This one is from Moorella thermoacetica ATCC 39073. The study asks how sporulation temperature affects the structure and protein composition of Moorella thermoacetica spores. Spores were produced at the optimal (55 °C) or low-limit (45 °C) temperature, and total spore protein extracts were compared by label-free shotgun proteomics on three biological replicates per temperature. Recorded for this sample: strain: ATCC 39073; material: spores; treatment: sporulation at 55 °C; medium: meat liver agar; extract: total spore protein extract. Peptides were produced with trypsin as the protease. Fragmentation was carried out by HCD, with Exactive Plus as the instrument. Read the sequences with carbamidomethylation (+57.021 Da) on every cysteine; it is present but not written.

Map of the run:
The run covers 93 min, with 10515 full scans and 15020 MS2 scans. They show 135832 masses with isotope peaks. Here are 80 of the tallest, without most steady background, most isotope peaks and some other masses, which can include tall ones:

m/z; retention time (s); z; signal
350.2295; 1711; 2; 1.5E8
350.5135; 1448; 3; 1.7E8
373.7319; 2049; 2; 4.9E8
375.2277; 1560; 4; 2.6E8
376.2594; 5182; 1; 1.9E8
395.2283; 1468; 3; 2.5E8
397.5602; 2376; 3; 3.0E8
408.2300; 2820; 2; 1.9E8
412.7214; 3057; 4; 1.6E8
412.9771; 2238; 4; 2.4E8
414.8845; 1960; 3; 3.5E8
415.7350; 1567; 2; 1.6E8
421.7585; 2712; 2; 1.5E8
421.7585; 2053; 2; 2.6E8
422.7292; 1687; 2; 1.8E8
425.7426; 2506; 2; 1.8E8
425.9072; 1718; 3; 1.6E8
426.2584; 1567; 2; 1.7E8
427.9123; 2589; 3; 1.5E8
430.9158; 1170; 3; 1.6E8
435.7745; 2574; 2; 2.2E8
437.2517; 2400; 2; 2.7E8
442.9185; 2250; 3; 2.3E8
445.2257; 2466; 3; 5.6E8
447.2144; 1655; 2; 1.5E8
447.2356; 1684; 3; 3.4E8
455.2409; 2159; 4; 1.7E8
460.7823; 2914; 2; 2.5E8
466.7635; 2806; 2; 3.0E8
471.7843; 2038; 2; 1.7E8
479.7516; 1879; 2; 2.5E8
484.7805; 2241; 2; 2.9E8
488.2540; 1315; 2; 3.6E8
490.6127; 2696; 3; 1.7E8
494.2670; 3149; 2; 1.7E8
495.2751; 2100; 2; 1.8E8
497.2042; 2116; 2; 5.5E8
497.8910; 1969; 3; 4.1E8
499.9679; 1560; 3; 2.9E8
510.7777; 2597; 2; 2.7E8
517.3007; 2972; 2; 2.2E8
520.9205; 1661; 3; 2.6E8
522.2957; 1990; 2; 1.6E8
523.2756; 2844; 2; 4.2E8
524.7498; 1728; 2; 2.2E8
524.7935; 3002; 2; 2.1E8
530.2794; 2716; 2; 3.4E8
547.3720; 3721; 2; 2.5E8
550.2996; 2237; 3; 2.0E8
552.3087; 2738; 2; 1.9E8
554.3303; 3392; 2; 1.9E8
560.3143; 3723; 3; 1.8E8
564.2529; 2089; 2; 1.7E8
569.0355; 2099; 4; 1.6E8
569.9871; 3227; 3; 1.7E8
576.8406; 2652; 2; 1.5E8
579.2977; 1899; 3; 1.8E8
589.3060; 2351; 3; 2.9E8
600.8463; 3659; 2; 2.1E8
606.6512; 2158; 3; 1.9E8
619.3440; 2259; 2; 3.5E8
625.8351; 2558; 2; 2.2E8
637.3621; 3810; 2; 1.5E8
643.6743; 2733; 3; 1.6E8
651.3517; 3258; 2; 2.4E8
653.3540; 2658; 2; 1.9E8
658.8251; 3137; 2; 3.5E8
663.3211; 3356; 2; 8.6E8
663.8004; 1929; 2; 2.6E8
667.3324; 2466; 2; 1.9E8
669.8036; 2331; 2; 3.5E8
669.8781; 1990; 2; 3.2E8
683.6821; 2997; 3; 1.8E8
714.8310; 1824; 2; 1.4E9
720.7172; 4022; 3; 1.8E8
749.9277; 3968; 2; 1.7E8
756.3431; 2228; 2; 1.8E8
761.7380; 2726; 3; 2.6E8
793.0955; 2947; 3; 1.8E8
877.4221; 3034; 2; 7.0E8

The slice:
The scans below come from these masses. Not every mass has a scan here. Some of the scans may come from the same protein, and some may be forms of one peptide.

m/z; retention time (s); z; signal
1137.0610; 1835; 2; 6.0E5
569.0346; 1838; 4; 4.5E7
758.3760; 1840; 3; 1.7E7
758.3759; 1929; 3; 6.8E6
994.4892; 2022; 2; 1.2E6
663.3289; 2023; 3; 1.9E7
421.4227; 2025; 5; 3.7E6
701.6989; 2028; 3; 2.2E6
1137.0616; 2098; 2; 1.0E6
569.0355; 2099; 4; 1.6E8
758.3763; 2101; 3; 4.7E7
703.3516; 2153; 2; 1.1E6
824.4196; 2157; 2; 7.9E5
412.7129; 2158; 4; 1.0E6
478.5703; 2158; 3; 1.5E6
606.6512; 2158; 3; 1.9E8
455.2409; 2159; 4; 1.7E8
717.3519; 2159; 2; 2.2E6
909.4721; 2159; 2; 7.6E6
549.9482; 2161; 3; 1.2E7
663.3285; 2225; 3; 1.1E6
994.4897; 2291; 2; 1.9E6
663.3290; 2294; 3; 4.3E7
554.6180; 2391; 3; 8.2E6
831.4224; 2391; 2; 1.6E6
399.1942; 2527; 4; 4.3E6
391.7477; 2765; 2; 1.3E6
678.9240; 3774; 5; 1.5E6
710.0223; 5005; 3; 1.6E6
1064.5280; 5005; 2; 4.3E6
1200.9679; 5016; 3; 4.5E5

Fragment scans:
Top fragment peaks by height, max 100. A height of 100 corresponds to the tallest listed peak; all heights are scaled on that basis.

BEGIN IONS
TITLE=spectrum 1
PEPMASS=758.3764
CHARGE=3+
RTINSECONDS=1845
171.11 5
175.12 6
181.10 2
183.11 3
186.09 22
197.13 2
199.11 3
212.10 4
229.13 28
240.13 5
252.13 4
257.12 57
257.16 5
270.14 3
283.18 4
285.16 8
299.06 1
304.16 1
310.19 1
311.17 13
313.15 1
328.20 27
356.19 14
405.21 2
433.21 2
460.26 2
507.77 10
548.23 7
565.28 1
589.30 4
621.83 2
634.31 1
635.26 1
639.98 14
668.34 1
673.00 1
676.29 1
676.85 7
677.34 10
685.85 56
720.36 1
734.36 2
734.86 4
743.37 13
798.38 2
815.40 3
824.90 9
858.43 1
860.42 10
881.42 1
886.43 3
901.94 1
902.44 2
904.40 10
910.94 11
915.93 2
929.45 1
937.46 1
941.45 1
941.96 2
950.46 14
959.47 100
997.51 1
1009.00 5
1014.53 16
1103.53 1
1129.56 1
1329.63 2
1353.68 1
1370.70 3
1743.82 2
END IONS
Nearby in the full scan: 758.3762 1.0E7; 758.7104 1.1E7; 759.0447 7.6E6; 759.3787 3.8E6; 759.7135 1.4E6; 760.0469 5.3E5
Candidates, best first:
* AGGAVPTAYDQIDKAPEERER [confident, 99%]
Peak assignments:
m/z 959.47: y16^2
m/z 257.12: b4
m/z 685.85: y11^2
m/z 229.13: a4
m/z 328.20: a5
m/z 186.09: b3
m/z 1014.53: y8
m/z 950.46: y16-H2O^2
m/z 356.19: b5
m/z 743.37: y12^2
m/z 910.94: y15^2
m/z 507.77: y8^2
m/z 860.42: y14^2
m/z 677.34: y11-NH3^2
m/z 824.90: y13^2
m/z 285.16: internal GGAV
m/z 548.23: internal PTAYD
m/z 676.85: y11-H2O^2
m/z 175.12: y1
m/z 171.11: internal AV
m/z 1009.00: y17^2
m/z 589.30: y4
m/z 734.86: y12-NH3^2
m/z 252.13: internal PTA-H2O
m/z 270.14: internal PTA
m/z 815.40: y6
m/z 1370.70: y11
m/z 199.11: internal PT
m/z 886.43: y7
m/z 734.36: y12-H2O^2
m/z 460.26: y3
m/z 433.21: internal PTAY
m/z 181.10: internal PT-H2O
m/z 902.44: y15-H2O^2 M+1
m/z 621.83: y10^2
m/z 798.38: y6-NH3
m/z 197.13: internal VP
m/z 997.51: y8-NH3
m/z 676.29: internal PTAYDQ
m/z 1129.56: y9
m/z 901.94: y15-H2O^2
m/z 304.16: y2
m/z 565.28: y9^2
m/z 1353.68: y11-NH3

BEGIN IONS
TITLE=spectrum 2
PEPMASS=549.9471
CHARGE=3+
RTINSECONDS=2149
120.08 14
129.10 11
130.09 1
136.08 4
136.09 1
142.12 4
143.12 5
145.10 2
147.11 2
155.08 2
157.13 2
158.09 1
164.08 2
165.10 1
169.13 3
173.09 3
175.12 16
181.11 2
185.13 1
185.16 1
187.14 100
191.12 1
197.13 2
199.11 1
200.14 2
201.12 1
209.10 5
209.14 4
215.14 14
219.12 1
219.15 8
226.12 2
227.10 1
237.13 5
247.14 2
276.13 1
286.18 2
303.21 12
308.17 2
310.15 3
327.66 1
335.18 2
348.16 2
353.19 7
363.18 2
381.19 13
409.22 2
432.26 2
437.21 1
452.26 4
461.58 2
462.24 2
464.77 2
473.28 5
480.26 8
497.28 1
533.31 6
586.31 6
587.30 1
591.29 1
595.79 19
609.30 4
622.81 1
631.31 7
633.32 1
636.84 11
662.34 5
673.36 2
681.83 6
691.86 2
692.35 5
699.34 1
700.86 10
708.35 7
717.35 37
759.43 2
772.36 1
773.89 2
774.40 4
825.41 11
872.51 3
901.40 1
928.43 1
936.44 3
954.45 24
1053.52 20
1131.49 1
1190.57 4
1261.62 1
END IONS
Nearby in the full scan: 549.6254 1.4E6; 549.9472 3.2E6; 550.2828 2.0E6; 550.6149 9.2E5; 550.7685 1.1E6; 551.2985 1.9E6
Candidates, best first:
* TIATAHVEYETEKR [confident, 99%]
Peak assignments:
m/z 187.14: a2
m/z 717.35: y12^2
m/z 954.45: y7
m/z 1053.52: y8
m/z 595.79: y9^2
m/z 175.12: y1
m/z 215.14: b2
m/z 381.19: internal ATAH
m/z 303.21: y2
m/z 825.41: y6
m/z 708.35: y12-H2O^2
m/z 631.31: y10^2
m/z 681.83: y11^2
m/z 533.31: y4
m/z 209.10: internal AH
m/z 662.34: y5
m/z 237.13: internal HV
m/z 209.14: internal HV-CO
m/z 774.40: y13^2 M+1
m/z 1190.57: y9
m/z 136.08: Imm-Y
m/z 310.15: internal TAH
m/z 173.09: internal AT
m/z 936.44: y7-H2O
m/z 181.11: internal AH-CO
m/z 773.89: y13^2
m/z 145.10: internal AT-CO
m/z 155.08: internal AT-H2O
m/z 308.17: internal AHV
m/z 197.13: b2-H2O
m/z 432.26: y3
m/z 409.22: internal TAHV
m/z 286.18: b3
m/z 157.13: internal IA-CO
m/z 1261.62: y10
m/z 158.09: y1-NH3
m/z 437.21: internal AHVE
m/z 185.13: internal IA

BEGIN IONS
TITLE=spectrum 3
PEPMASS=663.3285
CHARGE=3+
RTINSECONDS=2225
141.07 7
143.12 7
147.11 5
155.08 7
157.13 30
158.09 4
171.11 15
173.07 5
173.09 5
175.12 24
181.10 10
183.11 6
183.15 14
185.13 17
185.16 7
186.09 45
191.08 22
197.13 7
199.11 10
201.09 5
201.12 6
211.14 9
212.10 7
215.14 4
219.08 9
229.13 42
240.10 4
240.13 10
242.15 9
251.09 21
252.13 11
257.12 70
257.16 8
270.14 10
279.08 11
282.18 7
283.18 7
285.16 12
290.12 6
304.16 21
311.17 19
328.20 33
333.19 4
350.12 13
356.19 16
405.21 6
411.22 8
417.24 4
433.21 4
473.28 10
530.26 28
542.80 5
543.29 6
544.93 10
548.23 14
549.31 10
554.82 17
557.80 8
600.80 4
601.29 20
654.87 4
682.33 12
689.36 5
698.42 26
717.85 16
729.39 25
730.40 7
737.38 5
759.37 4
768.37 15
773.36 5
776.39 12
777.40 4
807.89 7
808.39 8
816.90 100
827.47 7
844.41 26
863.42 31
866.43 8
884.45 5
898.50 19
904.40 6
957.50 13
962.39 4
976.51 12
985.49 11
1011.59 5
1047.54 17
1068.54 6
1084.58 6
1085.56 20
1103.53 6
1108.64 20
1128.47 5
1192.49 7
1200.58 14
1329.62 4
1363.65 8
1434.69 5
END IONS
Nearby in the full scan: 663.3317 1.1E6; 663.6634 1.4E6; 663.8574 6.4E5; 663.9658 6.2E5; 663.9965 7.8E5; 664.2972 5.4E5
Relative to scan 1, this peptide measures about 285.14 Da lighter. Recurring here: that scan's b3, b4, b5, y1 and y2. Moved by the same mass: scan 1's y6 to 530.26 (y4 here), y7 to 601.29 (y5 here), y8 to 729.39 (y6 here), y9 to 844.41 (y7 here), y11 to 1085.56 (y9 here).
Candidates, best first:
* AGGAVPTAYDQIDKAPEER [confident, 99%]
Peak assignments:
m/z 816.90: y14^2
m/z 257.12: b4
m/z 186.09: b3
m/z 229.13: a4
m/z 328.20: a5
m/z 530.26: y4
m/z 844.41: y7
m/z 729.39: y6
m/z 175.12: y1
m/z 304.16: y2
m/z 1085.56: y9
m/z 601.29: y5
m/z 717.85: y12^2
m/z 356.19: b5
m/z 768.37: y13^2
m/z 171.11: internal AV
m/z 548.23: internal PTAYD
m/z 1200.58: y10
m/z 957.50: y8
m/z 285.16: internal GGAV
m/z 682.33: y11^2
m/z 252.13: internal PTA-H2O
m/z 270.14: internal PTA
m/z 181.10: internal PT-H2O
m/z 199.11: internal PT
m/z 242.15: internal QI
m/z 808.39: y14-NH3^2
m/z 1363.65: y11
m/z 866.43: y15^2
m/z 197.13: internal VP
m/z 155.08: internal TA-H2O
m/z 143.12: internal AV-CO
m/z 807.89: y14-H2O^2
m/z 1068.54: y9-NH3
m/z 173.09: internal TA
m/z 1434.69: y12
m/z 433.21: internal PTAY
m/z 759.37: y13-H2O^2
m/z 158.09: a3
m/z 600.80: y10^2

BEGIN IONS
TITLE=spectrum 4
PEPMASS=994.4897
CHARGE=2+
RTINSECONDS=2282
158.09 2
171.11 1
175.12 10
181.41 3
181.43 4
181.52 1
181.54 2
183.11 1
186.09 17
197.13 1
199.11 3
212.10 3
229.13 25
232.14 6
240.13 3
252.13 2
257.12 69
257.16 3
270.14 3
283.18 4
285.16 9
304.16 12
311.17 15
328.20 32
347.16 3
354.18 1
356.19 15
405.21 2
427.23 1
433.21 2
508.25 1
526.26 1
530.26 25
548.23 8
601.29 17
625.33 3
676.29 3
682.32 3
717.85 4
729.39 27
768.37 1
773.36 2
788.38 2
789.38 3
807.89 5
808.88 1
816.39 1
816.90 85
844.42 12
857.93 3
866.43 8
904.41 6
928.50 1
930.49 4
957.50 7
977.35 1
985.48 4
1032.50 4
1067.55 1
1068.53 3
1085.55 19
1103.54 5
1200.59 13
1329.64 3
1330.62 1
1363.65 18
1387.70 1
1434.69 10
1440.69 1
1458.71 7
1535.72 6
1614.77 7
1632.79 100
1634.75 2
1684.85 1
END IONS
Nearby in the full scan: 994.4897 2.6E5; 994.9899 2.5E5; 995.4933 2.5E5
The same neutral mass as scan 3, in a different charge state. Shared peaks include scan 3's y10, y11, y11^2, y12, y12^2, y13^2, y14^2 and y15^2.
Candidates, best first:
* AGGAVPTAYDQIDKAPEER [confident, 99%]
Peak assignments:
m/z 1632.79: y14
m/z 816.90: y14^2
m/z 257.12: b4
m/z 328.20: a5
m/z 729.39: y6
m/z 530.26: y4
m/z 229.13: a4
m/z 1085.55: y9
m/z 1363.65: y11
m/z 601.29: y5
m/z 186.09: b3
m/z 356.19: b5
m/z 1200.59: y10
m/z 304.16: y2
m/z 844.42: y7
m/z 175.12: y1
m/z 1434.69: y12
m/z 285.16: internal GGAV
m/z 548.23: internal PTAYD
m/z 866.43: y15^2
m/z 1458.71: b15
m/z 1614.77: y14-H2O
m/z 957.50: y8
m/z 1535.72: y13
m/z 807.89: y14-H2O^2
m/z 717.85: y12^2
m/z 985.48: parent-H2O^2
m/z 270.14: internal PTA
m/z 625.33: b8
m/z 682.32: y11^2
m/z 1068.53: y9-NH3
m/z 676.29: internal PTAYDQ
m/z 199.11: internal PT
m/z 433.21: y3
m/z 252.13: internal PTA-H2O
m/z 158.09: a3
m/z 768.37: y13^2
m/z 197.13: internal VP
m/z 171.11: internal AV
m/z 1067.55: y9-H2O

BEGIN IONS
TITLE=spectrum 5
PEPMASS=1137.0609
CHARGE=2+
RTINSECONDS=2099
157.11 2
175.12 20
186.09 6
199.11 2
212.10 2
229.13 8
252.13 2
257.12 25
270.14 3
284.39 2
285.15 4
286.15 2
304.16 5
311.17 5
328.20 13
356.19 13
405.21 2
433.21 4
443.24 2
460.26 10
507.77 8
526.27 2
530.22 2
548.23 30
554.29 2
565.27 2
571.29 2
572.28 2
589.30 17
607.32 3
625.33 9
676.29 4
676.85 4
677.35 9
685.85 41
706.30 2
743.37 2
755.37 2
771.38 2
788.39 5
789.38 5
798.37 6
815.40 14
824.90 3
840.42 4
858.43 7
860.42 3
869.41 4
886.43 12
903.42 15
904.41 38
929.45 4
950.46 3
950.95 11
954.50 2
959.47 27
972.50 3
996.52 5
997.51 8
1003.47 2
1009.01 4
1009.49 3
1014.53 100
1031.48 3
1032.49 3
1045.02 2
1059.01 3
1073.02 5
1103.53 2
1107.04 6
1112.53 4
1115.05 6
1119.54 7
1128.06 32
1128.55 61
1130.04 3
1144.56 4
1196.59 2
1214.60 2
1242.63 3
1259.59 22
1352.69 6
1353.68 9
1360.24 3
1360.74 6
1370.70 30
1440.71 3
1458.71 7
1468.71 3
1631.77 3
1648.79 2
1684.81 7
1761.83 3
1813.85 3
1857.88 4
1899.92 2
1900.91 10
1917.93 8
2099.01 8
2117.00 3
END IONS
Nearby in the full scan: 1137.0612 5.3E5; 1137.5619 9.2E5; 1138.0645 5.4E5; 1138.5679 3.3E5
Same neutral mass as scan 1, at another charge, but 4 min later. The peaks in common include scan 1's y8, y11, y11^2, y12^2, y13^2, y14^2, y16^2 and y17^2.
Candidates, best first:
* AGGAVPTAYDQIDKAPEERER [confident, 99%]
Peak assignments:
m/z 1014.53: y8
m/z 1128.55: parent-NH3^2
m/z 685.85: y11^2
m/z 1128.06: parent-H2O^2
m/z 548.23: internal PTAYD
m/z 1370.70: y11
m/z 959.47: y16^2
m/z 257.12: b4
m/z 1259.59: b13
m/z 175.12: y1
m/z 589.30: y4
m/z 903.42: b10
m/z 815.40: y6
m/z 356.19: b5
m/z 328.20: a5
m/z 886.43: y7
m/z 950.95: y16-NH3^2
m/z 460.26: y3
m/z 1900.91: y16-NH3
m/z 1353.68: y11-NH3
m/z 625.33: b8
m/z 677.35: y11-NH3^2
m/z 1917.93: y16
m/z 997.51: y8-NH3
m/z 229.13: a4
m/z 2099.01: b20
m/z 1458.71: b15
m/z 1684.81: b17
m/z 798.37: y6-NH3
m/z 186.09: b3
m/z 1352.69: y11-H2O
m/z 304.16: y2
m/z 1073.02: y19^2
m/z 788.39: b9
m/z 996.52: y8-H2O
m/z 869.41: y7-NH3
m/z 433.21: internal PTAY
m/z 676.85: y11-H2O^2
m/z 676.29: internal PTAYDQ
m/z 1112.53: y9-NH3
m/z 285.15: internal GGAV
m/z 1144.56: b12
m/z 1009.01: y17^2
m/z 1440.71: b15-H2O
m/z 270.14: internal PTA
m/z 607.32: b8-H2O
m/z 1032.49: b11 M+1
m/z 950.46: y16-H2O^2
m/z 860.42: y14^2
m/z 1031.48: b11
m/z 1468.71: y12-NH3
m/z 824.90: y13^2
m/z 1631.77: y13-NH3
m/z 1813.85: b18
m/z 554.29: b7
m/z 571.29: y4-H2O
m/z 743.37: y12^2
m/z 1648.79: y13
m/z 1899.92: y16-H2O
m/z 157.11: y1-H2O
m/z 572.28: y4-NH3
m/z 199.11: internal PT
m/z 443.24: y3-NH3
m/z 286.15: y2-H2O
m/z 252.13: internal PTA-H2O

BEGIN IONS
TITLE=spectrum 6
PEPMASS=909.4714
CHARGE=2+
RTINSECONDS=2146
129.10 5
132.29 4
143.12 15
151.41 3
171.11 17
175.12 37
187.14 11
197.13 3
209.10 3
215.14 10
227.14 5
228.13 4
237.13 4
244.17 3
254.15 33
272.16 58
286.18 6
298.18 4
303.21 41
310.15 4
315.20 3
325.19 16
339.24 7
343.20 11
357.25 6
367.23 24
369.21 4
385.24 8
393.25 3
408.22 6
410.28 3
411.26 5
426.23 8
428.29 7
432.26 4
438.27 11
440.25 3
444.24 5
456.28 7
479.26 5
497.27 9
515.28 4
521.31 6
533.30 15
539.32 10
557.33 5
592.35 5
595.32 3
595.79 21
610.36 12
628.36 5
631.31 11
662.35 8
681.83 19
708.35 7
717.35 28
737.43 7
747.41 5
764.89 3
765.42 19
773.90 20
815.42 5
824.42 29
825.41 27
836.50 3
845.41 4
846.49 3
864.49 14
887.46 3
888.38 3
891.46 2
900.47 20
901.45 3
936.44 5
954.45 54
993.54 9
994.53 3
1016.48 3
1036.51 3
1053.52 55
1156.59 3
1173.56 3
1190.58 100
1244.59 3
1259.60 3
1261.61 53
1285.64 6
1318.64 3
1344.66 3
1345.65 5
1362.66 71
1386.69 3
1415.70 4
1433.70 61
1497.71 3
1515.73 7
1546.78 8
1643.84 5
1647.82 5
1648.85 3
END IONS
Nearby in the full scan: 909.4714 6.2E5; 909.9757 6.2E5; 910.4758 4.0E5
Compared with scan 2, the neutral mass is about 170.11 Da heavier. The two peak together, so the shorter may have broken off the longer in the ion source. The peaks in common include scan 2's y8, y9, y9^2, y10, y10^2, y11^2, y12^2 and y13^2. Moved by the same mass: that scan's b2 to 385.24 (b4 here), b3 to 456.28 (b5 here).
Candidates, best first:
* GITIATAHVEYETEKR [confident, 99%]
Peak assignments:
m/z 1190.58: y9
m/z 1362.66: y11
m/z 1433.70: y12
m/z 272.16: b3
m/z 1053.52: y8
m/z 954.45: y7
m/z 1261.61: y10
m/z 303.21: y2
m/z 175.12: y1
m/z 254.15: b3-H2O
m/z 824.42: y14^2
m/z 717.35: y12^2
m/z 825.41: y6
m/z 367.23: b4-H2O
m/z 595.79: y9^2
m/z 900.47: parent-H2O^2
m/z 773.90: y13^2
m/z 765.42: b8
m/z 681.83: y11^2
m/z 171.11: b2
m/z 143.12: a2
m/z 533.30: y4
m/z 864.49: b9
m/z 610.36: b7-H2O
m/z 631.31: y10^2
m/z 187.14: internal IT-CO
m/z 438.27: b5-H2O
m/z 215.14: internal IT
m/z 539.32: b6-H2O
m/z 993.54: b10
m/z 497.27: b10^2
m/z 385.24: b4
m/z 1546.78: y13
m/z 662.35: y5
m/z 456.28: b5
m/z 428.29: a5
m/z 708.35: y12-H2O^2
m/z 1515.73: b14
m/z 737.43: a8
m/z 1285.64: b12
m/z 286.18: internal TIA
m/z 357.25: a4
m/z 557.33: b6
m/z 747.41: b8-H2O
m/z 815.42: y14-H2O^2
m/z 1647.82: y14
m/z 628.36: b7
m/z 1345.65: y11-NH3
m/z 936.44: y7-H2O
m/z 1643.84: b15
m/z 1415.70: y12-H2O
m/z 310.15: internal TAH
m/z 237.13: internal HV
m/z 432.26: y3
m/z 1344.66: y11-H2O
m/z 1173.56: y9-NH3
m/z 764.89: y13-H2O^2
m/z 1386.69: b13
m/z 1497.71: b14-H2O
m/z 197.13: internal IT-H2O
m/z 209.10: internal AH
m/z 244.17: a3
m/z 836.50: a9
m/z 846.49: b9-H2O
m/z 1244.59: y10-NH3

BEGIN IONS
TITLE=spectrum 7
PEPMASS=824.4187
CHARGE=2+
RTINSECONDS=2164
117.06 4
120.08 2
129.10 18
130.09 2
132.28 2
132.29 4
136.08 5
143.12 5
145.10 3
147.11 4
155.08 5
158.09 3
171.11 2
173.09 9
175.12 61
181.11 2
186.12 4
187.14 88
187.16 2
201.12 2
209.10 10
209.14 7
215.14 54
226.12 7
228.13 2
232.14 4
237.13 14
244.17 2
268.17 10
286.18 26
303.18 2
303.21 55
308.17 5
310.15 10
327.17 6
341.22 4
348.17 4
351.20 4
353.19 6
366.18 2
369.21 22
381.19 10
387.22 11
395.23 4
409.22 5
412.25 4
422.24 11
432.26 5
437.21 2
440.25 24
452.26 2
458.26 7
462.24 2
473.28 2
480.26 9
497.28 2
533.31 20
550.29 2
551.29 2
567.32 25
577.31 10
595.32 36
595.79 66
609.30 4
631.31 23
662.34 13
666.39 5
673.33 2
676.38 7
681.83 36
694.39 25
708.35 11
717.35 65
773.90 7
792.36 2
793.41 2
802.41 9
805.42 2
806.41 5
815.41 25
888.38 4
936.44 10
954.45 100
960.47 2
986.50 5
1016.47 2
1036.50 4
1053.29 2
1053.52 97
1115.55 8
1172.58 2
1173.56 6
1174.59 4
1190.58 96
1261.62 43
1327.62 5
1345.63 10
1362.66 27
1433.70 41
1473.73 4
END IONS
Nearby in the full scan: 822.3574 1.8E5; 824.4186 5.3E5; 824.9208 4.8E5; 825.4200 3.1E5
The same neutral mass as scan 2, at another charge and at about the same time. Shared peaks include scan 2's y8, y9, y9^2, y10, y10^2, y11^2, y12^2 and y13^2.
Candidates, best first:
* TIATAHVEYETEKR [confident, 99%]
Peak assignments:
m/z 954.45: y7
m/z 1053.52: y8
m/z 1190.58: y9
m/z 187.14: a2
m/z 595.79: y9^2
m/z 717.35: y12^2
m/z 175.12: y1
m/z 303.21: y2
m/z 215.14: b2
m/z 1261.62: y10
m/z 1433.70: y12
m/z 595.32: b6
m/z 681.83: y11^2
m/z 1362.66: y11
m/z 286.18: b3
m/z 694.39: b7
m/z 815.41: parent-H2O^2
m/z 567.32: a6
m/z 440.25: b5-H2O
m/z 631.31: y10^2
m/z 369.21: b4-H2O
m/z 533.31: y4
m/z 237.13: internal HV
m/z 662.34: y5
m/z 387.22: b4
m/z 708.35: y12-H2O^2
m/z 577.31: b6-H2O
m/z 268.17: b3-H2O
m/z 381.19: internal ATAH
m/z 1345.63: b12
m/z 936.44: y7-H2O
m/z 310.15: internal TAH
m/z 209.10: internal AH
m/z 173.09: internal AT
m/z 1115.55: b10
m/z 209.14: internal HV-CO
m/z 458.26: b5
m/z 773.90: y13^2
m/z 676.38: b7-H2O
m/z 1173.56: y9-NH3
m/z 432.26: y3
m/z 986.50: b9
m/z 666.39: a7
m/z 136.08: Imm-Y
m/z 409.22: internal TAHV
m/z 155.08: internal AT-H2O
m/z 1327.62: b12-H2O
m/z 308.17: internal AHV
m/z 1473.73: b13
m/z 348.17: internal HVE-H2O
m/z 158.09: y1-NH3
m/z 145.10: internal AT-CO
m/z 805.42: b8-H2O
m/z 437.21: internal AHVE
m/z 366.18: internal HVE
m/z 181.11: internal AH-CO

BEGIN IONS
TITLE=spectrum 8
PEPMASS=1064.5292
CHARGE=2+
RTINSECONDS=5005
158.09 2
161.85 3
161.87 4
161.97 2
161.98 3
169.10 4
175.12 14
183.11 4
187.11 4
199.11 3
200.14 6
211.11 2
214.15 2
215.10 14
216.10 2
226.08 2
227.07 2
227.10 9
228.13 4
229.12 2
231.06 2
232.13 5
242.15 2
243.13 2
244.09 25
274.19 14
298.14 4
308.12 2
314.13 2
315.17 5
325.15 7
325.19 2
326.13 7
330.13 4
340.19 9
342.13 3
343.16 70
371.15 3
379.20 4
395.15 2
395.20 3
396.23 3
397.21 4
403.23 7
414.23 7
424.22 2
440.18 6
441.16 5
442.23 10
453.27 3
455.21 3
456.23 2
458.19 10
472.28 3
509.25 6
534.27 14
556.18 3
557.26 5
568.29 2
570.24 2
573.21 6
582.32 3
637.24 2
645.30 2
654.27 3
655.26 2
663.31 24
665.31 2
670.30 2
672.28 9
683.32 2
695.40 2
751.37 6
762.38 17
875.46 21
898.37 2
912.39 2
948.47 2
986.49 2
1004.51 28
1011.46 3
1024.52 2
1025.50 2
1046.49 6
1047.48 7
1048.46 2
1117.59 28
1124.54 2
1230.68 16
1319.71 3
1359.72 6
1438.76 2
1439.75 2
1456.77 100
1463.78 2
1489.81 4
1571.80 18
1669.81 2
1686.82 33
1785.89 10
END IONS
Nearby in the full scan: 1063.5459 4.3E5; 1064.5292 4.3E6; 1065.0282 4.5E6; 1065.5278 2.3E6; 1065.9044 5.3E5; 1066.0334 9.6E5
Candidates, best first:
* VDQVDDPELLELVEMEVR [confident, 99%]
Peak assignments:
m/z 1456.77: y12
m/z 343.16: b3
m/z 1686.82: y14
m/z 1004.51: y8
m/z 1117.59: y9
m/z 244.09: internal DQ
m/z 663.31: y5
m/z 875.46: y7
m/z 1571.80: y13
m/z 762.38: y6
m/z 1230.68: y10
m/z 534.27: y4
m/z 274.19: y2
m/z 175.12: y1
m/z 215.10: b2
m/z 442.23: b4
m/z 1785.89: y15
m/z 458.19: internal DQVD
m/z 340.19: internal PEL
m/z 672.28: b6
m/z 227.10: internal PE
m/z 414.23: a4
m/z 403.23: y3
m/z 325.15: b3-H2O
m/z 326.13: b3-NH3
m/z 200.14: internal QV-CO
m/z 1359.72: y11
m/z 315.17: a3
m/z 557.26: b5
m/z 330.13: internal VDD
m/z 187.11: a2
m/z 228.13: internal QV
m/z 1011.46: b9
m/z 654.27: b6-H2O
m/z 582.32: internal PELLE
m/z 455.21: internal DPEL
m/z 453.27: internal PELL
m/z 342.13: internal DPE
m/z 199.11: internal PE-CO
m/z 986.49: y8-H2O
m/z 1439.75: y12-NH3
m/z 1438.76: y12-H2O
m/z 695.40: internal PELLEL
m/z 645.30: y5-H2O
m/z 655.26: b6-NH3
m/z 243.13: internal EL
m/z 211.11: internal VE-H2O
m/z 948.47: y16-H2O^2
m/z 1124.54: b10
m/z 1669.81: y14-NH3
m/z 424.22: b4-H2O
m/z 216.10: internal DQ-CO
m/z 231.06: internal DD
m/z 229.12: internal VE
m/z 158.09: y1-NH3

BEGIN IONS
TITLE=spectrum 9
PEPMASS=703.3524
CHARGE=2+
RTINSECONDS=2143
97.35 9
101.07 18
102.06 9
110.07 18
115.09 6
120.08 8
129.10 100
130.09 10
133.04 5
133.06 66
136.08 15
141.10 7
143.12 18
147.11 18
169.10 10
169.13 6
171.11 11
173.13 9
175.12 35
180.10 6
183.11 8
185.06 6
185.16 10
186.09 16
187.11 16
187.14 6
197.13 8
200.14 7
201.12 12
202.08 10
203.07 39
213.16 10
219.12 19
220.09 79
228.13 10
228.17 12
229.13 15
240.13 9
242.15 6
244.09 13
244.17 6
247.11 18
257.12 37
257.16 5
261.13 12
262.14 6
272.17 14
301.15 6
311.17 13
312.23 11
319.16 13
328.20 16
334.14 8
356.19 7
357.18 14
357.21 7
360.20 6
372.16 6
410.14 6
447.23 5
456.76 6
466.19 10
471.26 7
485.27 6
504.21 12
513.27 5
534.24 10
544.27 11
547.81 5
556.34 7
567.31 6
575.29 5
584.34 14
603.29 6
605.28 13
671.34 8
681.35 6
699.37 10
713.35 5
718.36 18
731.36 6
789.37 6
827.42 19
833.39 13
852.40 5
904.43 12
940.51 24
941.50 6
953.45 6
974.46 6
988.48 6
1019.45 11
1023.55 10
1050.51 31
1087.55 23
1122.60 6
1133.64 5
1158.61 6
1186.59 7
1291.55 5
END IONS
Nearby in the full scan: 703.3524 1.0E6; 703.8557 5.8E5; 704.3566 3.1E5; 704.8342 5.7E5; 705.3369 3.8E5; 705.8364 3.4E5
Against scan 3, this peptide measures about 582.27 Da lighter. Recurring here: that scan's b3, b4 and b5. Moved by the same mass, divided by the ion's charge: scan 3's y6 to 147.11 (y1 here), y7 to 262.14 (y2 here), y15^2 to 575.29 (y10^2 here).
Candidates, best first:
* AGGAVPTAYDQIDK [probable, 90%]
Peak assignments:
m/z 129.10: y1-H2O
m/z 257.12: b4
m/z 1050.51: y9
m/z 101.07: a2
m/z 147.11: y1
m/z 328.20: a5
m/z 186.09: b3
m/z 136.08: Imm-Y
m/z 130.09: y1-NH3
m/z 356.19: b5
m/z 357.21: y3-H2O
m/z 485.27: y4-H2O
m/z 262.14: y2
m/z 953.45: y8
m/z 575.29: y10^2

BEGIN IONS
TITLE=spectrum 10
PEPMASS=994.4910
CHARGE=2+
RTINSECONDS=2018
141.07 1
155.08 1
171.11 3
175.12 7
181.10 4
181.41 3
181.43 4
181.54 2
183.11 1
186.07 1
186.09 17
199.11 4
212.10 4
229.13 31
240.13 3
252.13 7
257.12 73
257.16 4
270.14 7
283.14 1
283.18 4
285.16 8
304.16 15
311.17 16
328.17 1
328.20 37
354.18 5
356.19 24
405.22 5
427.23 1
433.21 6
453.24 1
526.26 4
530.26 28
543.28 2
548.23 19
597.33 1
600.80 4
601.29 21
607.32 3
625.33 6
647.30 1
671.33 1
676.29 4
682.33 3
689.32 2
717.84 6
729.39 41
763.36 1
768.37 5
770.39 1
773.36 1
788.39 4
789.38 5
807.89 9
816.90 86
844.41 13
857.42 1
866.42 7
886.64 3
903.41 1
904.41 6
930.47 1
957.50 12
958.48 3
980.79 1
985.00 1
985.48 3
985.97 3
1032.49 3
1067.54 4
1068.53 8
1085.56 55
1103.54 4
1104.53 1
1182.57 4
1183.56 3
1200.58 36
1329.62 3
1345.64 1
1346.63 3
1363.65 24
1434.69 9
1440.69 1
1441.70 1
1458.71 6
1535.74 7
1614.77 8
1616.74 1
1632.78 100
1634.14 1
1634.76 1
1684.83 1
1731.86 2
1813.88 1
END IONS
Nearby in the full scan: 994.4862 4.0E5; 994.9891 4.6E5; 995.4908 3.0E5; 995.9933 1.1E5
The same precursor as scan 4, but 4 min earlier. The peaks in common include that scan's y11^2, y12, y12^2, y13, y13^2, y14, y14^2 and y15^2.
Candidates, best first:
* AGGAVPTAYDQIDKAPEER [confident, 99%]
Peak assignments:
m/z 1632.78: y14
m/z 816.90: y14^2
m/z 257.12: b4
m/z 1085.56: y9
m/z 729.39: y6
m/z 328.20: a5
m/z 1200.58: y10
m/z 229.13: a4
m/z 530.26: y4
m/z 1363.65: y11
m/z 356.19: b5
m/z 601.29: y5
m/z 548.23: internal PTAYD
m/z 186.09: b3
m/z 304.16: y2
m/z 844.41: y7
m/z 957.50: y8
m/z 1434.69: y12
m/z 807.89: y14-H2O^2
m/z 1614.77: y14-H2O
m/z 285.16: internal GGAV
m/z 1068.53: y9-NH3
m/z 175.12: y1
m/z 866.42: y15^2
m/z 270.14: internal PTA
m/z 1535.74: y13
m/z 252.13: internal PTA-H2O
m/z 433.21: y3
m/z 1458.71: b15
m/z 625.33: b8
m/z 717.84: y12^2
m/z 768.37: y13^2
m/z 181.10: internal PT-H2O
m/z 788.39: b9
m/z 1182.57: y10-H2O
m/z 1067.54: y9-H2O
m/z 676.29: internal PTAYDQ
m/z 199.11: internal PT
m/z 600.80: y10^2
m/z 607.32: b8-H2O
m/z 985.97: parent-NH3^2
m/z 171.11: internal AV
m/z 682.33: y11^2
m/z 1183.56: y10-NH3
m/z 985.48: parent-H2O^2
m/z 1346.63: y11-NH3
m/z 543.28: y9^2
m/z 1731.86: y15
m/z 903.41: b10
m/z 597.33: a8
m/z 1441.70: b15-NH3
m/z 453.24: b6
m/z 1813.88: b18
m/z 930.47: y17^2
m/z 857.42: y15-H2O^2
m/z 1345.64: y11-H2O
m/z 1684.83: b17

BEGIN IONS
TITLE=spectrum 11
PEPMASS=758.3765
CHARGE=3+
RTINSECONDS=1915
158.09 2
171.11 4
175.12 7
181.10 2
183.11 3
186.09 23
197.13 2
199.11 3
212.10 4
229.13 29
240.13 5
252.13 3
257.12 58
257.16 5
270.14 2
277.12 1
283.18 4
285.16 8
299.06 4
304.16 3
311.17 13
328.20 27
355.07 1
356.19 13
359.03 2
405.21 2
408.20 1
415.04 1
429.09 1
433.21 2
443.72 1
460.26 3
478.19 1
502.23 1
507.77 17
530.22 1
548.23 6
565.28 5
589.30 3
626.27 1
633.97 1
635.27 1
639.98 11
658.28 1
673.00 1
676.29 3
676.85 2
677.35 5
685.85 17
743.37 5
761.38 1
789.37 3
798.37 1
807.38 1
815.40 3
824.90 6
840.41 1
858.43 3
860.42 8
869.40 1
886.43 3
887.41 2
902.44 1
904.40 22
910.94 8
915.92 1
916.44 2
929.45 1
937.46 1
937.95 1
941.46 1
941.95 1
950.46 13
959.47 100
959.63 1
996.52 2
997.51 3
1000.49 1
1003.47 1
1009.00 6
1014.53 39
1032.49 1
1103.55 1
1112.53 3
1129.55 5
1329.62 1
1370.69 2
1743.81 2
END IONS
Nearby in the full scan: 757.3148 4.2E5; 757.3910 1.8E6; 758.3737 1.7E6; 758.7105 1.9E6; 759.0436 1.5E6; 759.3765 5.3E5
Same precursor as scan 1. Recurring here: scan 1's y11, y11^2, y12^2, y13^2, y14^2, y15^2, y16^2 and y17^2.
Candidates, best first:
* AGGAVPTAYDQIDKAPEERER [confident, 99%]
Peak assignments:
m/z 959.47: y16^2
m/z 257.12: b4
m/z 1014.53: y8
m/z 229.13: a4
m/z 328.20: a5
m/z 186.09: b3
m/z 507.77: y8^2
m/z 685.85: y11^2
m/z 356.19: b5
m/z 950.46: y16-H2O^2
m/z 860.42: y14^2
m/z 285.16: internal GGAV
m/z 910.94: y15^2
m/z 175.12: y1
m/z 824.90: y13^2
m/z 548.23: internal PTAYD
m/z 1009.00: y17^2
m/z 565.28: y9^2
m/z 1129.55: y9
m/z 677.35: y11-NH3^2
m/z 743.37: y12^2
m/z 171.11: internal AV
m/z 589.30: y4
m/z 815.40: y6
m/z 676.29: internal PTAYDQ
m/z 304.16: y2
m/z 997.51: y8-NH3
m/z 199.11: internal PT
m/z 1112.53: y9-NH3
m/z 252.13: internal PTA-H2O
m/z 460.26: y3
m/z 676.85: y11-H2O^2
m/z 270.14: internal PTA
m/z 433.21: internal PTAY
m/z 197.13: internal VP
m/z 181.10: internal PT-H2O
m/z 996.52: y8-H2O
m/z 158.09: a3
m/z 1370.69: y11
m/z 478.19: internal AYDQ
m/z 798.37: y6-NH3
m/z 902.44: y15-NH3^2
m/z 1000.49: y17-NH3^2
m/z 869.40: y7-NH3
m/z 408.20: y6^2
m/z 443.72: y7^2

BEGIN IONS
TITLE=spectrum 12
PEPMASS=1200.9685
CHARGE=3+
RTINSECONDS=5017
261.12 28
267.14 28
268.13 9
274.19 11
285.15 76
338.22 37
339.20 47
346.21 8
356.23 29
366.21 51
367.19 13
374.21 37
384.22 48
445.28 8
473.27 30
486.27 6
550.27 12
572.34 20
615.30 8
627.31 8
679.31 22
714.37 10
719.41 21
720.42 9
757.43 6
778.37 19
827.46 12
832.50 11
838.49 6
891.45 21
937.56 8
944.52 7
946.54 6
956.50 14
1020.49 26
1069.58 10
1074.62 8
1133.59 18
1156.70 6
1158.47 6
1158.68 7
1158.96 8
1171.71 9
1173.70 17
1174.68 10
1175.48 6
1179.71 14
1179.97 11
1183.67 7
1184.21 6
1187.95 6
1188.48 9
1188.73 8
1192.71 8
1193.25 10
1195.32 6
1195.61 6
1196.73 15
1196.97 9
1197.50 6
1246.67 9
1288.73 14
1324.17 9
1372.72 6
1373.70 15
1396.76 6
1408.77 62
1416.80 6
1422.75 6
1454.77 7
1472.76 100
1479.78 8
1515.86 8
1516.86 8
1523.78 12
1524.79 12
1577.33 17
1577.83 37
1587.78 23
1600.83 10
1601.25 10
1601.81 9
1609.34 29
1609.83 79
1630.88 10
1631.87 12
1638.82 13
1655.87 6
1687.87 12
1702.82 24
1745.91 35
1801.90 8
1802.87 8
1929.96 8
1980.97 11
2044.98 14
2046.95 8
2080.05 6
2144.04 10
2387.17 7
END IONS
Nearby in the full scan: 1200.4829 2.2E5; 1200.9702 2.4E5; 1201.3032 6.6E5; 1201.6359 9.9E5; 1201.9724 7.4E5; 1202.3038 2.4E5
Candidates, best first:
* QVGVPYIVVFLNKVDQVDDPELLELVEM(+15.99)EVR [confident, 99%]
Peak assignments:
m/z 1472.76: y12
m/z 1609.83: y27^2 M+1
m/z 285.15: b3
m/z 1408.77: y12-CH4SO
m/z 366.21: b4-H2O
m/z 384.22: b4
m/z 1577.83: y27-CH4SO^2 M+1
m/z 374.21: internal PYI
m/z 473.27: internal VPYI
m/z 356.23: a4
m/z 1609.34: y27^2
m/z 261.12: internal PY
m/z 267.14: b3-H2O
m/z 1020.49: y8
m/z 1702.82: y14
m/z 1587.78: y13
m/z 679.31: y5
m/z 891.45: y7
m/z 719.41: internal PYIVVF
m/z 572.34: internal PYIVV
m/z 778.37: y6
m/z 1133.59: y9
m/z 1577.33: y27-CH4SO^2
m/z 956.50: y8-CH4SO
m/z 2044.98: y17
m/z 1638.82: y14-CH4SO
m/z 367.19: b4-NH3
m/z 827.46: b15-H2O^2
m/z 550.27: y4
m/z 274.19: y2
m/z 1980.97: y17-CH4SO
m/z 1069.58: y9-CH4SO
m/z 2144.04: y18
m/z 1600.83: y27-NH3^2
m/z 268.13: b3-NH3
m/z 1246.67: y10
m/z 720.42: b13-H2O^2
m/z 1801.90: y15
m/z 1929.96: y16
m/z 615.30: y5-CH4SO
m/z 937.56: b9-H2O
m/z 346.21: internal VVF
m/z 627.31: b6-NH3
m/z 1454.77: y12-H2O
m/z 838.49: b8-H2O
m/z 1422.75: y24^2
m/z 486.27: y4-CH4SO
m/z 2080.05: y18-CH4SO
m/z 757.43: b7

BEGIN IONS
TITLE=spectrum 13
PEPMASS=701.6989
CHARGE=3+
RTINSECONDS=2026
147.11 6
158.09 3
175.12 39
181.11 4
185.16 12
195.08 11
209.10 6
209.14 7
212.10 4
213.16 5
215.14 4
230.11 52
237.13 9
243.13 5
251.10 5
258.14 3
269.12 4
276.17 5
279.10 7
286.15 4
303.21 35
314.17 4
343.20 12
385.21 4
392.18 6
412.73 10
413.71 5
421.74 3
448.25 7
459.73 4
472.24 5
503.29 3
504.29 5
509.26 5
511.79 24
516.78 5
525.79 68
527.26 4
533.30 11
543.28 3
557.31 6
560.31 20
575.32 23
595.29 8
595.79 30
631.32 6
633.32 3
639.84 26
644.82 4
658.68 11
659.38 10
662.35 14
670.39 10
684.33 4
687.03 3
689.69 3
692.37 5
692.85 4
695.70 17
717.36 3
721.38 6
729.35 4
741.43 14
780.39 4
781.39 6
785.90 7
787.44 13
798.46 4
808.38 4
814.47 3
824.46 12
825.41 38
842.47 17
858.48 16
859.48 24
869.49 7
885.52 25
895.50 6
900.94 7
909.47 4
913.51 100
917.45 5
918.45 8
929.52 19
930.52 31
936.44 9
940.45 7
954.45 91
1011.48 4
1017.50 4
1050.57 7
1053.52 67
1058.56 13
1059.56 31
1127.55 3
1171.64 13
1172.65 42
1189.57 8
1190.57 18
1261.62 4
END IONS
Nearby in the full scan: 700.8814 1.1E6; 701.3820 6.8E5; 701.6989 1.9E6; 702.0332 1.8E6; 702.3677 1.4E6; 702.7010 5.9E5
Compared with scan 6, the neutral mass is about 285.15 Da heavier. Recurring here: that scan's y6, y7, y8, y9, y9^2, y10, y10^2 and y12^2. Moved by the same mass: that scan's b3 to 557.31 (b5 here), b4 to 670.39 (b6 here), b5 to 741.43 (b7 here), b6 to 842.47 (b8 here), b7 to 913.51 (b9 here).
Candidates, best first:
* ERGITIATAHVEYETEKR [confident, 99%]
Peak assignments:
m/z 913.51: b9
m/z 954.45: y7
m/z 525.79: b10^2
m/z 1053.52: y8
m/z 175.12: y1
m/z 825.41: y6
m/z 303.21: y2
m/z 595.79: y9^2
m/z 639.84: b12^2
m/z 885.52: a9
m/z 575.32: b11^2
m/z 1190.57: y9
m/z 695.70: parent-H2O^3
m/z 842.47: b8
m/z 662.35: y5
m/z 741.43: b7
m/z 824.46: b8-H2O
m/z 533.30: y4
m/z 658.68: y17^3
m/z 670.39: b6
m/z 412.73: b8-H2O^2
m/z 936.44: y7-H2O
m/z 237.13: internal HV
m/z 900.94: b16^2
m/z 448.25: b9-H2O^2
m/z 1050.57: b10
m/z 209.14: internal HV-CO
m/z 785.90: b14^2
m/z 895.50: b9-H2O
m/z 721.38: b13^2
m/z 392.18: internal VEY
m/z 209.10: internal AH
m/z 631.32: y10^2
m/z 557.31: b5
m/z 516.78: b10-H2O^2
m/z 1261.62: y10
m/z 181.11: internal AH-CO
m/z 909.47: y16^2
m/z 808.38: y6-NH3
m/z 269.12: b2-NH3
m/z 527.26: y8^2
m/z 286.15: b2
m/z 215.14: internal IT
m/z 421.74: b8^2
m/z 717.36: y12^2
m/z 158.09: y1-NH3
m/z 258.14: internal EK
Likely interfering peptide: TQLEAAQVGQVTR, charge 2, m/z 700.88; its peaks: b2 230.11, y2 276.17, b3 343.20, b4 472.24, y4 503.29, b5 543.28, y5 560.31, y6 659.38, y7 787.44, y8 858.48, y9 929.52, y10 1058.56, y11 1171.64

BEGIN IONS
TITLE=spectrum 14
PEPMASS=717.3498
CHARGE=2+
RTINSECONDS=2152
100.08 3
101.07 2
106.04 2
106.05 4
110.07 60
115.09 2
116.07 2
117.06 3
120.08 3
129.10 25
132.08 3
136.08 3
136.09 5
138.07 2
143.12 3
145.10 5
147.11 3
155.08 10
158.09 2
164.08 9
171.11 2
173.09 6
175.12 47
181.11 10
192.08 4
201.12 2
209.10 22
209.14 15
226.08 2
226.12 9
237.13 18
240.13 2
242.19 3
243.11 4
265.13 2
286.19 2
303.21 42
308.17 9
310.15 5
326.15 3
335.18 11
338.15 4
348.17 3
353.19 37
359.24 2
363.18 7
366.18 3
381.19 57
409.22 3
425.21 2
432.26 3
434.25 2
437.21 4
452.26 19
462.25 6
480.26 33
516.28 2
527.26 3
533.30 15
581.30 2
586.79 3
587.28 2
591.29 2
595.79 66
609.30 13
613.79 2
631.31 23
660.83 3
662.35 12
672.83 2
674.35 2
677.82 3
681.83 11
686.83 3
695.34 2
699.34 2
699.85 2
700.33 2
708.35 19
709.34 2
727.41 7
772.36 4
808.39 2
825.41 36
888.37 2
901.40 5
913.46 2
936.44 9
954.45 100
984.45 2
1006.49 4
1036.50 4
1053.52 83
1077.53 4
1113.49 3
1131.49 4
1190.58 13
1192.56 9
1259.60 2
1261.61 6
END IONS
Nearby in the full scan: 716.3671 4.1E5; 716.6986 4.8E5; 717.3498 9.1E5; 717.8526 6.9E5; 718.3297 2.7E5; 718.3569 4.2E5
Compared with scan 2, the neutral mass is about 214.13 Da lighter. The two peak together, so the shorter may have broken off the longer in the ion source. The peaks in common include scan 2's y6, y7, y8, y9, y9^2, y10, y10^2 and y11^2.
Candidates, best first:
* ATAHVEYETEKR [probable, 90%]
Peak assignments:
m/z 954.45: y7
m/z 1053.52: y8
m/z 595.79: y9^2
m/z 110.07: Imm-H
m/z 381.19: b4
m/z 175.12: y1
m/z 303.21: y2
m/z 353.19: a4
m/z 825.41: y6
m/z 480.26: b5
m/z 631.31: y10^2
m/z 209.10: internal AH
m/z 708.35: parent-H2O^2
m/z 452.26: a5
m/z 237.13: internal HV
m/z 533.30: y4
m/z 209.14: internal HV-CO
m/z 1190.58: y9
m/z 609.30: b6
m/z 662.35: y5
m/z 681.83: y11^2
m/z 155.08: b2-H2O
m/z 181.11: internal AH-CO
m/z 936.44: y7-H2O
m/z 308.17: internal AHV
m/z 226.12: b3-H2O
m/z 363.18: b4-H2O
m/z 173.09: b2
m/z 1261.61: y10
m/z 462.25: b5-H2O
m/z 901.40: b8
m/z 145.10: a2
m/z 310.15: internal TAH
m/z 437.21: internal AHVE
m/z 772.36: b7
m/z 1131.49: b10
m/z 1036.50: y8-NH3
m/z 527.26: y8^2
m/z 348.17: internal HVE-H2O
m/z 136.08: Imm-Y
m/z 1113.49: b10-H2O
m/z 586.79: y9-H2O^2
m/z 366.18: internal HVE
m/z 432.26: y3
m/z 409.22: internal TAHV
m/z 587.28: y9-NH3^2
m/z 591.29: b6-H2O
m/z 581.30: a6
m/z 158.09: y1-NH3
m/z 672.83: y11-H2O^2
m/z 286.19: y2-NH3
m/z 516.28: y4-NH3
m/z 984.45: b9-H2O
m/z 808.39: y6-NH3
m/z 1259.60: b11

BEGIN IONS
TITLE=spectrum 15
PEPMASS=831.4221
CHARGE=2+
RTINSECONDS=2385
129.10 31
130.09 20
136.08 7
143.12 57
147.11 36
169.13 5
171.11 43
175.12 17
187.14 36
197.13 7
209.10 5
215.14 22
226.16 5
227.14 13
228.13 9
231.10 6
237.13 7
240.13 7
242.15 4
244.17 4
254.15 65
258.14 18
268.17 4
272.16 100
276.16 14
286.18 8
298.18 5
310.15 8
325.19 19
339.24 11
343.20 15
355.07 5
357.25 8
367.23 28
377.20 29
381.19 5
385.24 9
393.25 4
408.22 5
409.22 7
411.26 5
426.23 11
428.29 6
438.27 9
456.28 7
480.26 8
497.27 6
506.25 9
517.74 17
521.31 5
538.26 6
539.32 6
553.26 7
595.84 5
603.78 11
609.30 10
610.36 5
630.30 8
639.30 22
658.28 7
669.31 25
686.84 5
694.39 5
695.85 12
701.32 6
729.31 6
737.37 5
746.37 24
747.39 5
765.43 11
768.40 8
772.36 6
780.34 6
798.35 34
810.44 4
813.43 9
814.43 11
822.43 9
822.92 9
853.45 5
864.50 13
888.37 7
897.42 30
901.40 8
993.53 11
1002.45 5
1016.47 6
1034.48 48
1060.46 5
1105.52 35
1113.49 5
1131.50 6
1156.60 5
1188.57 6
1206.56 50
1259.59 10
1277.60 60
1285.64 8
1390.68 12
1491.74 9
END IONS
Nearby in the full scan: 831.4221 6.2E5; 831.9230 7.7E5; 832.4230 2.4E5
Against scan 6, this peptide measures about 156.10 Da lighter. The peaks in common include that scan's b3, b4, b5, b8, b9, b10, b10^2 and b12. Moved by the same mass: scan 6's y2 to 147.11 (y1 here), y3 to 276.16 (y2 here), y4 to 377.20 (y3 here), y5 to 506.25 (y4 here), y6 to 669.31 (y5 here).
Candidates, best first:
* GITIATAHVEYETEK [confident, 99%]
Peak assignments:
m/z 272.16: b3
m/z 254.15: b3-H2O
m/z 1277.60: y11
m/z 143.12: a2
m/z 1206.56: y10
m/z 1034.48: y8
m/z 171.11: b2
m/z 187.14: internal IT-CO
m/z 147.11: y1
m/z 1105.52: y9
m/z 798.35: y6
m/z 129.10: y1-H2O
m/z 897.42: y7
m/z 377.20: y3
m/z 367.23: b4-H2O
m/z 669.31: y5
m/z 746.37: y13^2
m/z 215.14: internal IT
m/z 639.30: y11^2
m/z 130.09: y1-NH3
m/z 258.14: y2-H2O
m/z 517.74: y8^2
m/z 276.16: y2
m/z 864.50: b9
m/z 1390.68: y12
m/z 695.85: y12^2
m/z 993.53: b10
m/z 603.78: y10^2
m/z 765.43: b8
m/z 1259.59: y11-H2O
m/z 385.24: b4
m/z 1491.74: y13
m/z 506.25: y4
m/z 822.92: parent-NH3^2
m/z 438.27: b5-H2O
m/z 630.30: y11-H2O^2
m/z 286.18: internal TIA
m/z 1285.64: b12
m/z 357.25: a4
m/z 310.15: internal TAH
m/z 409.22: internal TAHV
m/z 136.08: Imm-Y
m/z 237.13: internal HV
m/z 197.13: internal IT-H2O
m/z 456.28: b5
m/z 553.26: y9^2
m/z 428.29: a5
m/z 780.34: y6-H2O
m/z 1016.47: y8-H2O
m/z 539.32: b6-H2O
m/z 231.10: internal ET
m/z 497.27: b10^2
m/z 610.36: b7-H2O
m/z 1156.60: b11
m/z 381.19: internal ATAH
m/z 209.10: internal AH
m/z 686.84: y12-H2O^2
m/z 737.37: y13-H2O^2
m/z 268.17: internal TIA-H2O
m/z 244.17: a3

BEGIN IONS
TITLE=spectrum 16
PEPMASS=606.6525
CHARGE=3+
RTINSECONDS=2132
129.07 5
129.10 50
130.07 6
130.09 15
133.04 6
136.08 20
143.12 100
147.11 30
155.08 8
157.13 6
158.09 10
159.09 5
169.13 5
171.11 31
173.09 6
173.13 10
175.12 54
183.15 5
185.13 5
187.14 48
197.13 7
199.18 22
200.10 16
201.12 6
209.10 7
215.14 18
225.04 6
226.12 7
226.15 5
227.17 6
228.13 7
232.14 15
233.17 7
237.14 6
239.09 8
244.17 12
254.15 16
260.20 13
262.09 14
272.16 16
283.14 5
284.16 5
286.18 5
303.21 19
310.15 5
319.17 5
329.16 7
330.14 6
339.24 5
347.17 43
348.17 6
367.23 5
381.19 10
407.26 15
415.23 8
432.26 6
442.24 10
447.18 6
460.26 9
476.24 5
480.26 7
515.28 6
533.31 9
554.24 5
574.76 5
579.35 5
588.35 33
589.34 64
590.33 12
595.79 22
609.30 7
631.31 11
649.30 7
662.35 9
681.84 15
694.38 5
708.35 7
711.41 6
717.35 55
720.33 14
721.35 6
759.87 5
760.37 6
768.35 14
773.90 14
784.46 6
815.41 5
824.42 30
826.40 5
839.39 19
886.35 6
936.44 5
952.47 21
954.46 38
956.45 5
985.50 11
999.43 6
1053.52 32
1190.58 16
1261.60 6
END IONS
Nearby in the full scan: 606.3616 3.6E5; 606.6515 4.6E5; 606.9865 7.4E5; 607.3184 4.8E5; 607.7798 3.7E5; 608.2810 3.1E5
The same neutral mass as scan 6, in a different charge state and at about the same time. Recurring here: scan 6's y8, y9, y9^2, y10^2, y11^2, y12^2, y13^2 and y14^2.
Candidates, best first:
* GITIATAHVEYETEKR [confident, 99%]
Peak assignments:
m/z 143.12: a2
m/z 717.35: y12^2
m/z 175.12: y1
m/z 187.14: internal IT-CO
m/z 954.46: y7
m/z 1053.52: y8
m/z 171.11: b2
m/z 824.42: y14^2
m/z 595.79: y9^2
m/z 136.08: Imm-Y
m/z 303.21: y2
m/z 215.14: internal IT
m/z 254.15: b3-H2O
m/z 272.16: b3
m/z 1190.58: y9
m/z 681.84: y11^2
m/z 773.90: y13^2
m/z 244.17: a3
m/z 631.31: y10^2
m/z 158.09: y1-NH3
m/z 381.19: internal ATAH
m/z 662.35: y5
m/z 533.31: y4
m/z 155.08: internal AT-H2O
m/z 415.23: y3-NH3
m/z 209.10: internal AH
m/z 708.35: y12-H2O^2
m/z 197.13: internal IT-H2O
m/z 237.14: internal HV
m/z 173.09: internal AT
m/z 157.13: internal IA-CO
m/z 367.23: b4-H2O
m/z 936.44: y7-H2O
m/z 286.18: internal TIA
m/z 185.13: internal IA

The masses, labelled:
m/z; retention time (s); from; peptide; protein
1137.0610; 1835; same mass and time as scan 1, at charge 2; AGGAVPTAYDQIDKAPEERER; tuf
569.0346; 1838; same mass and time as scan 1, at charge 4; AGGAVPTAYDQIDKAPEERER; tuf
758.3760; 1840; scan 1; AGGAVPTAYDQIDKAPEERER; tuf
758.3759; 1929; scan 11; AGGAVPTAYDQIDKAPEERER; tuf
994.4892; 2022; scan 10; AGGAVPTAYDQIDKAPEER; tuf
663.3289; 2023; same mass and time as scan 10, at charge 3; AGGAVPTAYDQIDKAPEER; tuf
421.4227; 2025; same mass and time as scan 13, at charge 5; ERGITIATAHVEYETEKR; tuf
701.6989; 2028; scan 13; ERGITIATAHVEYETEKR; tuf
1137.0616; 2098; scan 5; AGGAVPTAYDQIDKAPEERER; tuf
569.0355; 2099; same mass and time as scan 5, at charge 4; AGGAVPTAYDQIDKAPEERER; tuf
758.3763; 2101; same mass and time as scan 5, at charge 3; AGGAVPTAYDQIDKAPEERER; tuf
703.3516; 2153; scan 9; AGGAVPTAYDQIDK; tuf
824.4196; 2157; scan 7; TIATAHVEYETEKR; tuf
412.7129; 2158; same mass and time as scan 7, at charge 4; TIATAHVEYETEKR; tuf
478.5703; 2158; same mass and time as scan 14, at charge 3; ATAHVEYETEKR; tuf
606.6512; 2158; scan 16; GITIATAHVEYETEKR; tuf
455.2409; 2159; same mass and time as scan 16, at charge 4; GITIATAHVEYETEKR; tuf
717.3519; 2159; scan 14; ATAHVEYETEKR; tuf
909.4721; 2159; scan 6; GITIATAHVEYETEKR; tuf
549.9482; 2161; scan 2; TIATAHVEYETEKR; tuf
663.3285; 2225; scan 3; AGGAVPTAYDQIDKAPEER; tuf
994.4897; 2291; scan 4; AGGAVPTAYDQIDKAPEER; tuf
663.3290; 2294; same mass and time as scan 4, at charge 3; AGGAVPTAYDQIDKAPEER; tuf
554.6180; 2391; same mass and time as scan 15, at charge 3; GITIATAHVEYETEK; tuf
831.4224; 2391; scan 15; GITIATAHVEYETEK; tuf
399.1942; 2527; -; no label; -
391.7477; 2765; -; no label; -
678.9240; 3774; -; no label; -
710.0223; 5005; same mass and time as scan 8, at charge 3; VDQVDDPELLELVEMEVR; tuf
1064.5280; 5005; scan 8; VDQVDDPELLELVEMEVR; tuf
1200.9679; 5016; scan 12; QVGVPYIVVFLNKVDQVDDPELLELVEM(+15.99)EVR; tuf

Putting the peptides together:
- Scans 1, 2, 3, 4, 5, 6, 7, 8, 9, 10, 11, 12, 13, 14, 15 and 16: 10 peptides of Elongation factor Tu (tuf, Q2RFP5). These scans cover residues 39-75 and 125-155 of its 400 residues.